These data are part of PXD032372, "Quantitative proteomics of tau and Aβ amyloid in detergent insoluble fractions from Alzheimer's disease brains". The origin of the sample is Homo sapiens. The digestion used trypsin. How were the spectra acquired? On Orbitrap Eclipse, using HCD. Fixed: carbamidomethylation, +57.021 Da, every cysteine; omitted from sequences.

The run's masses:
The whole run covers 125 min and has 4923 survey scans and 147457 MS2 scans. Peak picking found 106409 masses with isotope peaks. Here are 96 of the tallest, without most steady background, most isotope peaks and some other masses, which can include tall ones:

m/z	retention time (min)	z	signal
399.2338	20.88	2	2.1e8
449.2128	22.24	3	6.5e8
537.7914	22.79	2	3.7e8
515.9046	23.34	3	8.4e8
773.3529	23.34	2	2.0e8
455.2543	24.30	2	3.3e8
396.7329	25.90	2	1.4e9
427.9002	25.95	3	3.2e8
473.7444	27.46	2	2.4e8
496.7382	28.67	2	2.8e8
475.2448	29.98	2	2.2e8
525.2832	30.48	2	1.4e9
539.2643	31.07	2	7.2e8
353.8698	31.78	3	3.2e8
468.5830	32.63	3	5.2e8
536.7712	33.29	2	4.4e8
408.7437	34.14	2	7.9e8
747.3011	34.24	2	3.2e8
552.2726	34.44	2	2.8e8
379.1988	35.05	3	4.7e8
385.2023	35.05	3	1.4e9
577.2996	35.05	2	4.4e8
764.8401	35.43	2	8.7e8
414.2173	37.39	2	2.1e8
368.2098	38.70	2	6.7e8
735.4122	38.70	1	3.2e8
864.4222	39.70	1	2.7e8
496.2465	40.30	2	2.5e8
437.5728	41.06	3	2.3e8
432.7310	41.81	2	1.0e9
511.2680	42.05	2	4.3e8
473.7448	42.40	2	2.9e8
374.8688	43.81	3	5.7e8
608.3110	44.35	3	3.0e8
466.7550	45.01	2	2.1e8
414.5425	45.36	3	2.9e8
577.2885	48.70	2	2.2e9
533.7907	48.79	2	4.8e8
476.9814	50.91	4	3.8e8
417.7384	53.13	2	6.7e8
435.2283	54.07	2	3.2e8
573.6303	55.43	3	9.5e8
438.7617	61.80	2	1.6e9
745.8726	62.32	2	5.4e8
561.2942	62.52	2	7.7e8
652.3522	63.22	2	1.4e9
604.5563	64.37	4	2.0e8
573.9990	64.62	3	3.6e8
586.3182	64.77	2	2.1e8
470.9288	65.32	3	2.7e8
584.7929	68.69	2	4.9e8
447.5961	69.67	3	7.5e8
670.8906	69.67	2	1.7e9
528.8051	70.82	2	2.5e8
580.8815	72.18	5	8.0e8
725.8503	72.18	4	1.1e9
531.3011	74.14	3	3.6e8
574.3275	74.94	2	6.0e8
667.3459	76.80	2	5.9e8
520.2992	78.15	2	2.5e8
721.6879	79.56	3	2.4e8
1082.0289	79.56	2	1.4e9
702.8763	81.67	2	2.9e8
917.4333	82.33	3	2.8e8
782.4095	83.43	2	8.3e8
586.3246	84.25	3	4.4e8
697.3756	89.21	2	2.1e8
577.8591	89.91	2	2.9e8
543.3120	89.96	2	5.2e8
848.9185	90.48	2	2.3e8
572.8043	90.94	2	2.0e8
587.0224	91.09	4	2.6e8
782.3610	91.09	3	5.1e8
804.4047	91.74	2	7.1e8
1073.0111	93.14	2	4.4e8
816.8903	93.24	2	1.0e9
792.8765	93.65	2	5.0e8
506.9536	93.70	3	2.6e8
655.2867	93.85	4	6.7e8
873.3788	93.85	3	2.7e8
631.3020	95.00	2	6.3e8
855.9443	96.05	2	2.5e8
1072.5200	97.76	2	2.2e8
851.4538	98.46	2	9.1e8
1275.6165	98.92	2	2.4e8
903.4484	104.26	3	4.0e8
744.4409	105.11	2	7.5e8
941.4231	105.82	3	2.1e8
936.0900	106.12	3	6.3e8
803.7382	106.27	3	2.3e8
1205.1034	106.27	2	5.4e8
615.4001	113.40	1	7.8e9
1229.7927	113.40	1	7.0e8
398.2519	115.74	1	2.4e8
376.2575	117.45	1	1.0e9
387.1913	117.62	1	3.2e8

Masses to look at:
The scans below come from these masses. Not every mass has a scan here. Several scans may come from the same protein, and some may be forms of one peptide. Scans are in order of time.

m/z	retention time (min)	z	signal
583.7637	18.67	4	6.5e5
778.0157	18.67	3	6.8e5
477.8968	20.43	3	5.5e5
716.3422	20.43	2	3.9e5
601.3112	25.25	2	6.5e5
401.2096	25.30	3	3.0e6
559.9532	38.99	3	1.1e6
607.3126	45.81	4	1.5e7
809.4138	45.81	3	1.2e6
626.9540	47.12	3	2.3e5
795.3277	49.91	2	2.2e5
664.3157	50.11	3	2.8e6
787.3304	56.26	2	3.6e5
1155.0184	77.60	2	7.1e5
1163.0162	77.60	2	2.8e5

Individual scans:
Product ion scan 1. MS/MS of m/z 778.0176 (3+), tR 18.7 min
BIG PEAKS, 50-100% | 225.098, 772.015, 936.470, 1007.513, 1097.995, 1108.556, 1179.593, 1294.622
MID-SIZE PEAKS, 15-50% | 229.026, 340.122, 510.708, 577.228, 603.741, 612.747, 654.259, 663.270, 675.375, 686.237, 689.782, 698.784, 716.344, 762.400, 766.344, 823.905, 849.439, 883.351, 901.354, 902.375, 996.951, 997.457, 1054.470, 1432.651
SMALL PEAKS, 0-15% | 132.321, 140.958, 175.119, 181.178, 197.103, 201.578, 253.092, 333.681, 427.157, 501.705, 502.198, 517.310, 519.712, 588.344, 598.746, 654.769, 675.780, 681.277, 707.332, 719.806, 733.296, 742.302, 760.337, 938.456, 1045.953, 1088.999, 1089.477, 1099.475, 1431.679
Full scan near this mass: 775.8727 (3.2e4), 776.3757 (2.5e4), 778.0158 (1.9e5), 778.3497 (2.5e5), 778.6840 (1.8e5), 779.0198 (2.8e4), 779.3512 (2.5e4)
Putative peptide: HSDSGSDSKHDATASSSSAAATVR, firm, 99%
Ions assigned: y(1) = 175.119 | a(2) = 197.103 | b(2) = 225.098 | int HD = 253.092 | b(3) = 340.122 | b(4) = 427.157 | b(10)-18^2+ = 510.708 | y(5) = 517.310 | b(10)^2+ = 519.712 | b(11)^2+ = 577.228 | y(6) = 588.344 | b(12)-18^2+ = 603.741 | b(12)^2+ = 612.747 | b(13)-18^2+ = 654.259 | b(13)^2+ = 663.270 | y(7) = 675.375 | b(7) = 686.237 | b(14)-18^2+ = 689.782 | b(14)^2+ = 698.784 | y(15)-18^2+ = 707.332 | y(15)^2+ = 716.344 | b(15)-18^2+ = 733.296 | b(15)^2+ = 742.302 | y(8) = 762.400 | precursor-18^3+ = 772.015 | y(17)^2+ = 823.905 | y(9) = 849.439 | b(9)-18 = 883.351 | b(9) = 901.354 | y(10) = 936.470 | y(21)^2+ = 996.951 | y(21)^2+ isotope = 997.457 | y(11) = 1007.513 | y(22)-17^2+ = 1045.953 | y(22)^2+ = 1054.470 | y(23)-18^2+ = 1088.999 | y(23)-17^2+ = 1089.477 | y(23)^2+ = 1097.995 | y(12) = 1108.556 | y(13) = 1179.593 | y(14) = 1294.622 | y(15) = 1431.679

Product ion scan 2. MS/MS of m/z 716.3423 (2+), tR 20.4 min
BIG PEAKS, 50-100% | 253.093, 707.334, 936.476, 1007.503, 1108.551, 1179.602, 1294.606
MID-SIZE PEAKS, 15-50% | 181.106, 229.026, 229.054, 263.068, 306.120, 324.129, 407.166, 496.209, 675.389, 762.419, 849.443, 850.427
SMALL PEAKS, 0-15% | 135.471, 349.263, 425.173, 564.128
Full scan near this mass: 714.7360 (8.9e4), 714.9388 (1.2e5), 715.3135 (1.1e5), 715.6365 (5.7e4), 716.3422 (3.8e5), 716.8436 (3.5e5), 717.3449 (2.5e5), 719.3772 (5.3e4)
Against scan 1, the neutral mass is about 900.36 Da lighter. Shared peaks include scan 1's y(7), y(9), y(10), y(11), y(12), y(13) and y(14).
Putative peptide: HDATASSSSAAATVR, firm, 99%
Ions assigned: b(2) = 253.093 | b(3)-18 = 306.120 | b(3) = 324.129 | b(4)-18 = 407.166 | b(4) = 425.173 | b(5) = 496.209 | y(7) = 675.389 | precursor-18^2+ = 707.334 | y(8) = 762.419 | y(9) = 849.443 | y(10) = 936.476 | y(11) = 1007.503 | y(12) = 1108.551 | y(13) = 1179.602 | y(14) = 1294.606

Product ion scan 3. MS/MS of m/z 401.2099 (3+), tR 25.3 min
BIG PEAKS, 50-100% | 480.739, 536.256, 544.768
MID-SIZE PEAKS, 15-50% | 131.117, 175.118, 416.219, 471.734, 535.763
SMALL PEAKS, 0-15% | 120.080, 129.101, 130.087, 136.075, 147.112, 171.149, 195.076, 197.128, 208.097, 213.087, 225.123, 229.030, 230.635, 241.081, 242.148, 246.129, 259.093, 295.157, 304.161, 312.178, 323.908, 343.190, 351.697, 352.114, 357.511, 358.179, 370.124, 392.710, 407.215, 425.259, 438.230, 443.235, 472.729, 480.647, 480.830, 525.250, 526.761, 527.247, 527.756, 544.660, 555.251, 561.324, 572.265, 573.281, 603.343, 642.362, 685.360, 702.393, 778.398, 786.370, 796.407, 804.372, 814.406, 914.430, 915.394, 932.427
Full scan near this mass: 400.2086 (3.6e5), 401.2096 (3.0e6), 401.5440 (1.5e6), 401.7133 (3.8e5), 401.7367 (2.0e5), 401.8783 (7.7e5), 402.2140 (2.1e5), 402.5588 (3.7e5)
Putative peptide: LQEELERER, firm, 99%
Ions assigned: y(1) = 175.118 | b(2)-17 = 225.123 | y(3)^2+ = 230.635 | int EE-18 = 241.081 | b(2) = 242.148 | int EE = 259.093 | y(4)^2+ = 295.157 | y(2) = 304.161 | y(5)^2+ = 351.697 | y(6)-18^2+ = 407.215 | y(6)^2+ = 416.219 | y(3)-17 = 443.235 | y(7)-18^2+ = 471.734 | y(7)^2+ = 480.739 | y(8)-18^2+ = 535.763 | y(8)-17^2+ = 536.256 | y(8)^2+ = 544.768 | y(5)-17 = 685.360 | y(5) = 702.393 | y(6)-17 = 814.406

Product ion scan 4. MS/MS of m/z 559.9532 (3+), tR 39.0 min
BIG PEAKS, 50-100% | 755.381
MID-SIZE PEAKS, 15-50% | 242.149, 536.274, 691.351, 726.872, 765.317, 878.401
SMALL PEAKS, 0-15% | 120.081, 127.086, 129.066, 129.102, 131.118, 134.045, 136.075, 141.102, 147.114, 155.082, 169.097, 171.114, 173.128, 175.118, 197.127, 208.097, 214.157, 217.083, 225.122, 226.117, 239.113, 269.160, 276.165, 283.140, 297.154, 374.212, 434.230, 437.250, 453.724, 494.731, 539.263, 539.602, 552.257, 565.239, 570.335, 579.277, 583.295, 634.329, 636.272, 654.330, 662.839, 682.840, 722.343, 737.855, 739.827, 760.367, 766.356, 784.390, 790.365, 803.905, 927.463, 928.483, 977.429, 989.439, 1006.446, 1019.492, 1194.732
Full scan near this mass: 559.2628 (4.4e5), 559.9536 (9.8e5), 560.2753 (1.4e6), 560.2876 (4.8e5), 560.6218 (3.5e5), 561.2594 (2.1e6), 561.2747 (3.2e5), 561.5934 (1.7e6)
Putative peptide: APGAGGPSRPEMPVGAAR, firm, 99%
Ions assigned: int PG-28 = 127.086 | int GA = 129.066 | a(2) = 141.102 | int PG = 155.082 | b(2) = 169.097 | y(1) = 175.118 | int PV = 197.127 | b(3) = 226.117 | a(4) = 269.160 | int PGAG = 283.140 | b(4) = 297.154 | y(4) = 374.212 | y(17)^3+ = 536.274 | y(6) = 570.335 | y(12)^2+ = 634.329 | y(13)-17^2+ = 654.330 | y(13)^2+ = 662.839 | y(14)-17^2+ = 682.840 | y(14)^2+ = 691.351 | y(15)^2+ = 726.872 | y(16)^2+ = 755.381 | y(17)^2+ = 803.905 | y(9) = 927.463
Probably co-isolated: LQLEACETR/2 at m/z 560.27, with b(2) = 242.149 | y(2) = 276.165 | y(4) = 565.239 | y(5) = 636.272 | y(6) = 765.317 | y(7) = 878.401

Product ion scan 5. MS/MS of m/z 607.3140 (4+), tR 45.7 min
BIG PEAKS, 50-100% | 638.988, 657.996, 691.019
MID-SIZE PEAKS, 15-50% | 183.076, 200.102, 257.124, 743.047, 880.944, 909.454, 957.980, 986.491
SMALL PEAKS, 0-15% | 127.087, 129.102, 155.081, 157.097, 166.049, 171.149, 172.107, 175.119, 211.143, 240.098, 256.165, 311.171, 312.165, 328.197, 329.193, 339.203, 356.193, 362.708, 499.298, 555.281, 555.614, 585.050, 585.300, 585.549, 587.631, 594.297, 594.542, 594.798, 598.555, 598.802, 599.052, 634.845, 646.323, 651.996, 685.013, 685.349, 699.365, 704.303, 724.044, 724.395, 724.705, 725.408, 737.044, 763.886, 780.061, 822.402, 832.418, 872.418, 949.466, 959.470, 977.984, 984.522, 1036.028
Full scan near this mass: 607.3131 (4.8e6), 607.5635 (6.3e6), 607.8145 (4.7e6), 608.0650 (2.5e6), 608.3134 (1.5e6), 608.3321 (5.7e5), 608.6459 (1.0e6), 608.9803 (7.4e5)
Putative peptide: AQGVVGPGPHEEQRPYPQGLPGR, firm, 99%
Ions assigned: int GP-28 = 127.087 | int GV-28 = 129.102 | int GP = 155.081 | int GV = 157.097 | a(2) = 172.107 | y(1) = 175.119 | b(2)-17 = 183.076 | b(2) = 200.102 | int LP = 211.143 | b(3)-17 = 240.098 | int GVV = 256.165 | b(3) = 257.124 | int VGPG = 311.171 | y(3)-17 = 312.165 | a(4) = 328.197 | y(3) = 329.193 | b(4) = 356.193 | y(7)^2+ = 362.708 | y(5) = 499.298 | y(14)^3+ = 555.281 | y(14)^3+ isotope = 555.614 | y(15)^3+ = 587.631 | y(11)^2+ = 634.845 | y(17)^3+ = 638.988 | y(18)^3+ = 657.996 | y(19)^3+ = 691.019 | y(12)^2+ = 699.365 | y(20)^3+ = 724.044 | y(21)^3+ = 743.047 | y(13)^2+ = 763.886 | y(14)^2+ = 832.418 | y(15)^2+ = 880.944 | y(16)^2+ = 909.454 | y(17)-17^2+ = 949.466 | y(17)^2+ = 957.980 | y(18)-17^2+ = 977.984 | y(9) = 984.522 | y(18)^2+ = 986.491 | y(19)^2+ = 1036.028

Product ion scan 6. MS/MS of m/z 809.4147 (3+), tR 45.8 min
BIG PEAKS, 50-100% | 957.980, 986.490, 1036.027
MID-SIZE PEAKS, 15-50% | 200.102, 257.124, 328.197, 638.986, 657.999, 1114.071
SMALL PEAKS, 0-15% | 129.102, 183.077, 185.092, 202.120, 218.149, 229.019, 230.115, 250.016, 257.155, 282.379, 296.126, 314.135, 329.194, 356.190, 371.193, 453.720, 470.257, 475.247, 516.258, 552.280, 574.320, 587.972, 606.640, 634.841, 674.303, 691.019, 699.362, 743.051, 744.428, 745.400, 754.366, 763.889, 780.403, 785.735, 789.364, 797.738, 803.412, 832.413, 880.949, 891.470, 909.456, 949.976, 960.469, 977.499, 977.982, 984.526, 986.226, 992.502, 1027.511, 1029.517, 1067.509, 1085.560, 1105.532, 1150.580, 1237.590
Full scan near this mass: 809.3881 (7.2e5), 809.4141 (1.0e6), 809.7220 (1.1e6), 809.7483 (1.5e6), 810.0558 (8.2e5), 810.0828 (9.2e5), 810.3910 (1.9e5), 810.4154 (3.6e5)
The same neutral mass as scan 5, in a different charge state and at about the same time. The peaks in common include that scan's y(13)^2+, y(14)^2+, y(15)^2+, y(16)^2+, y(17)^2+, y(18)^2+, y(19)^2+ and y(21)^3+.
Putative peptide: AQGVVGPGPHEEQRPYPQGLPGR, firm, 99%
Ions assigned: b(2)-17 = 183.077 | b(2) = 200.102 | b(3) = 257.124 | a(4) = 328.197 | y(3) = 329.194 | b(4) = 356.190 | y(11)^2+ = 634.841 | y(12)^2+ = 699.362 | y(21)^3+ = 743.051 | b(9)-18 = 745.400 | y(13)^2+ = 763.889 | y(22)^3+ = 785.735 | precursor-18^3+ = 803.412 | y(14)^2+ = 832.413 | y(15)^2+ = 880.949 | y(16)^2+ = 909.456 | y(17)^2+ = 957.980 | y(18)-18^2+ = 977.499 | y(18)-17^2+ = 977.982 | y(9) = 984.526 | y(18)^2+ = 986.490 | y(19)-17^2+ = 1027.511 | b(11) = 1029.517 | y(19)^2+ = 1036.027 | y(20)^2+ = 1085.560 | y(21)^2+ = 1114.071

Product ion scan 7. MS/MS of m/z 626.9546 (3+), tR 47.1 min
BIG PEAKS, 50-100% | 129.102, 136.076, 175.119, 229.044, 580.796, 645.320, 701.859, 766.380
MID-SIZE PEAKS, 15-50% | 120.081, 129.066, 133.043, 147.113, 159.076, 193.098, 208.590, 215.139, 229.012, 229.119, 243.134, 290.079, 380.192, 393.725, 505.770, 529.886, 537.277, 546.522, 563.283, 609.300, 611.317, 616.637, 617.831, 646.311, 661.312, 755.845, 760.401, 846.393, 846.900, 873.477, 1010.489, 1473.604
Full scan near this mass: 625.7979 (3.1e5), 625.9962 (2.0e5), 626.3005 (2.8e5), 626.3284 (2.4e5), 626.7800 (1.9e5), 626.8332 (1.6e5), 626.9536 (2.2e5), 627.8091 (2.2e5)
Putative peptide: DACELESGTEPCVVRR picked at isotope +1, firm, 99%
Ions assigned: immonium C(cam) = 133.043 | a(2) = 159.076 | y(1) = 175.119 | y(6)^2+ = 393.725 | y(9)^2+ = 537.277 | y(10)^2+ = 580.796 | y(11)^2+ = 645.320 | y(12)^2+ = 701.859 | y(13)^2+ = 766.380 | y(14)^2+ = 846.393 | y(14)^2+ isotope = 846.900

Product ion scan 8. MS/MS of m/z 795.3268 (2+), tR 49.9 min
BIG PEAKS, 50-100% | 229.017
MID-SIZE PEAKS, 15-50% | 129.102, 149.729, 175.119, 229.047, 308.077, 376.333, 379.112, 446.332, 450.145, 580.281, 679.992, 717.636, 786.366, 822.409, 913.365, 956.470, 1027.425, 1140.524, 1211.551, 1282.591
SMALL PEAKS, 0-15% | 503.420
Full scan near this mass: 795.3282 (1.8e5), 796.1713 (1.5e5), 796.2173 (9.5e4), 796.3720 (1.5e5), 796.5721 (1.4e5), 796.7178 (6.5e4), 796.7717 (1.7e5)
Putative peptide: M[Oxidation]CAALNSMDQYGGR, firm, 99%
Ions assigned: y(1) = 175.119 | b(2) = 308.077 | b(3) = 379.112 | b(4) = 450.145 | y(5) = 580.281 | y(8) = 913.365 | y(9) = 1027.425 | y(10) = 1140.524 | y(11) = 1211.551 | y(12) = 1282.591

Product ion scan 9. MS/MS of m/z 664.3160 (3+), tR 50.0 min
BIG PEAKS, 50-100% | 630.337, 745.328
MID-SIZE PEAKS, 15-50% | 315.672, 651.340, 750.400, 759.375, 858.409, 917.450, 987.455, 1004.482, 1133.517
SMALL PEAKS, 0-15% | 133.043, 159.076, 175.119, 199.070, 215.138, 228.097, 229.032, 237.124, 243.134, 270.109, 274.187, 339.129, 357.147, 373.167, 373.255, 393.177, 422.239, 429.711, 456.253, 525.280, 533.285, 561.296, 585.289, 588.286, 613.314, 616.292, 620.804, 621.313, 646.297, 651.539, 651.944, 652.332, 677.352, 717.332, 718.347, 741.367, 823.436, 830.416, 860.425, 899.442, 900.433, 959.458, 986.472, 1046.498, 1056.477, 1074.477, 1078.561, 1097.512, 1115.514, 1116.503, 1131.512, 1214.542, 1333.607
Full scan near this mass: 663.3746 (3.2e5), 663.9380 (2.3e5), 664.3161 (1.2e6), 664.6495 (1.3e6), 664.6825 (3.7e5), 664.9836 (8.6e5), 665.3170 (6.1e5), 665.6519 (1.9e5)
Putative peptide: LRDACELESGTEPCVVR, firm, 99%
Ions assigned: immonium C(cam) = 133.043 | int GT = 159.076 | y(1) = 175.119 | int EL-28 = 215.138 | int EL = 243.134 | y(2) = 274.187 | y(5)^2+ = 315.672 | b(6)^2+ = 373.167 | y(3) = 373.255 | b(7)^2+ = 429.711 | b(4) = 456.253 | y(4) = 533.285 | a(5) = 588.286 | y(5)-17 = 613.314 | b(5) = 616.292 | y(5) = 630.337 | a(6) = 717.332 | y(6)-18 = 741.367 | b(6) = 745.328 | y(6) = 759.375 | a(7) = 830.416 | b(7) = 858.409 | y(7) = 860.425 | y(8)-18 = 899.442 | y(8)-17 = 900.433 | y(8) = 917.450 | a(8) = 959.458 | y(9)-18 = 986.472 | b(8) = 987.455 | y(9) = 1004.482 | a(9) = 1046.498 | b(9)-18 = 1056.477 | b(9) = 1074.477 | y(10)-18 = 1115.514 | y(10)-17 = 1116.503 | b(10) = 1131.512 | y(10) = 1133.517 | b(11)-18 = 1214.542

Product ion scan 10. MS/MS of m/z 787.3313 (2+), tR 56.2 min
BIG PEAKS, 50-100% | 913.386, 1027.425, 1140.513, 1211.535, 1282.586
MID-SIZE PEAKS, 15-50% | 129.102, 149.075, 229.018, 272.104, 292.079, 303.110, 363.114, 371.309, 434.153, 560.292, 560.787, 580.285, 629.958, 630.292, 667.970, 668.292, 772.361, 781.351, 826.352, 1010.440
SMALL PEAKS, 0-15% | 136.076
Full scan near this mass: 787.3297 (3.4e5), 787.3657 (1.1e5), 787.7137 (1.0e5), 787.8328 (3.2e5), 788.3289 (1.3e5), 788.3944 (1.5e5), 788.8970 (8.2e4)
Compared with scan 8, this peptide measures about 15.99 Da lighter. Recurring here: scan 8's y(5), y(8), y(9), y(10), y(11) and y(12). Shifted by that mass: that scan's b(2) to 292.079, b(3) to 363.114, b(4) to 434.153.
Putative peptide: MCAALNSMDQYGGR, firm, 99%
Ions assigned: immonium Y = 136.076 | b(2) = 292.079 | int CAA = 303.110 | b(3) = 363.114 | b(4) = 434.153 | y(5) = 580.285 | y(7) = 826.352 | y(8) = 913.386 | y(9) = 1027.425 | y(10) = 1140.513 | y(11) = 1211.535 | y(12) = 1282.586

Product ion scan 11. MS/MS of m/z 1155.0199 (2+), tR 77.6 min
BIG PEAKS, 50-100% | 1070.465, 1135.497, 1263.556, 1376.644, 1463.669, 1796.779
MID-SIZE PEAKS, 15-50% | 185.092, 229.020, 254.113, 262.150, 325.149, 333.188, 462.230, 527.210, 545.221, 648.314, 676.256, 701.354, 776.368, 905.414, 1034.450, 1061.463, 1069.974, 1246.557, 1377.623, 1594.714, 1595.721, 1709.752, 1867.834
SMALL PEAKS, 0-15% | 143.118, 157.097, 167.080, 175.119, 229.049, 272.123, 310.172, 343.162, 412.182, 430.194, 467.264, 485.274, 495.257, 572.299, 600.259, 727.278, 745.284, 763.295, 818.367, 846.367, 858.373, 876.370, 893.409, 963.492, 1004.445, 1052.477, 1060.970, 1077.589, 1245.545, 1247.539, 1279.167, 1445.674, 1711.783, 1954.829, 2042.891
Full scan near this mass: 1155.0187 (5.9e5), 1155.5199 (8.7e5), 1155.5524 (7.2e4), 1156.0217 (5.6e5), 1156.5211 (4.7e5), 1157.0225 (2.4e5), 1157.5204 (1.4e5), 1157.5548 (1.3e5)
Putative peptide: GLPSSASDMSLQTEEQWEASR, firm, 99%
Ions assigned: a(2) = 143.118 | int PS-28 = 157.097 | int PS-18 = 167.080 | y(1) = 175.119 | int PS = 185.092 | int PSS-18 = 254.113 | y(2) = 262.150 | int PSS = 272.123 | y(3) = 333.188 | int PSSA = 343.162 | int PSSAS = 430.194 | y(4) = 462.230 | b(6)-18 = 495.257 | int PSSASD = 545.221 | y(5) = 648.314 | y(6) = 776.368 | a(9) = 818.367 | b(9) = 846.367 | y(7) = 905.414 | y(8) = 1034.450 | y(19)-18^2+ = 1060.970 | y(19)-17^2+ = 1061.463 | y(19)^2+ = 1069.974 | y(9) = 1135.497 | y(10)-18 = 1245.545 | y(10)-17 = 1246.557 | y(10) = 1263.556 | y(11) = 1376.644 | y(12)-18 = 1445.674 | y(12) = 1463.669 | y(13) = 1594.714 | y(13) isotope = 1595.721 | y(14) = 1709.752 | y(15) = 1796.779 | y(16) = 1867.834 | y(17) = 1954.829

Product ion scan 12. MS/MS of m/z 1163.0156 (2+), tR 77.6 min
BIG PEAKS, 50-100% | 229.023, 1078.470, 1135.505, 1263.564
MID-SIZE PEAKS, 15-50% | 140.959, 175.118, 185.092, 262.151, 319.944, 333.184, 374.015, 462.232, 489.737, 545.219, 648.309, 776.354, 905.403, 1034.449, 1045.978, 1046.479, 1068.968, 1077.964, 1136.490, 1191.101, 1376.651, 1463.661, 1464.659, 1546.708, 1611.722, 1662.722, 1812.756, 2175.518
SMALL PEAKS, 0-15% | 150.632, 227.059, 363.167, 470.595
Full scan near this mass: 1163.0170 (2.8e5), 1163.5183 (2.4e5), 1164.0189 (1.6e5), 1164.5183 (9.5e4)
Relative to scan 11, this peptide measures about 15.99 Da heavier. The peaks in common include scan 11's y(5), y(6), y(7), y(8), y(9), y(10), y(11) and y(12). Shifted by that mass, divided by the ion's charge: that scan's y(15) to 1812.756, y(19)^2+ to 1077.964.
Putative peptide: GLPSSASDM[Oxidation]SLQTEEQWEASR, firm, 99%
Ions assigned: y(1) = 175.118 | int PS = 185.092 | y(2) = 262.151 | y(3) = 333.184 | y(4) = 462.232 | int PSSASD = 545.219 | y(5) = 648.309 | y(6) = 776.354 | y(7) = 905.403 | y(8) = 1034.449 | y(19)-18^2+ = 1068.968 | y(19)^2+ = 1077.964 | y(19)^2+ isotope = 1078.470 | y(9) = 1135.505 | y(10) = 1263.564 | y(11) = 1376.651 | y(12) = 1463.661 | y(12) isotope = 1464.659 | y(13)-64 = 1546.708 | y(15) = 1812.756

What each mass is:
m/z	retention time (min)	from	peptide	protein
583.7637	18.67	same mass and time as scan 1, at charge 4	HSDSGSDSKHDATASSSSAAATVR	BSN
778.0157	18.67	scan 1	HSDSGSDSKHDATASSSSAAATVR	BSN
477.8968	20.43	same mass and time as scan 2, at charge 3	HDATASSSSAAATVR	BSN
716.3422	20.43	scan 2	HDATASSSSAAATVR	BSN
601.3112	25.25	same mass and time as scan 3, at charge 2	LQEELERER	BSN
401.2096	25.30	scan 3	LQEELERER	BSN
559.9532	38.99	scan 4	APGAGGPSRPEMPVGAAR	BSN
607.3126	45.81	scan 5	AQGVVGPGPHEEQRPYPQGLPGR	BSN
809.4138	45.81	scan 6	AQGVVGPGPHEEQRPYPQGLPGR	BSN
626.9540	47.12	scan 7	DACELESGTEPCVVRR picked at isotope +1	BSN
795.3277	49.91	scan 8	M[Oxidation]CAALNSMDQYGGR	BSN
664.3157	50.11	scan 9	LRDACELESGTEPCVVR	BSN
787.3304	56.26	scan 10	MCAALNSMDQYGGR	BSN
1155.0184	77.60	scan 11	GLPSSASDMSLQTEEQWEASR	BSN
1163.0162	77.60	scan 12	GLPSSASDM[Oxidation]SLQTEEQWEASR	BSN

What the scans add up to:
- Scans 1, 2, 3, 4, 5, 6, 7, 8, 9, 10, 11 and 12: 9 peptides of Protein bassoon (BSN, Q9UPA5). These scans cover residues 1957-1979, 2101-2114, 2290-2307, 2390-2398, 2530-2550, 2562-2579 and 2636-2659 of its 3926 residues.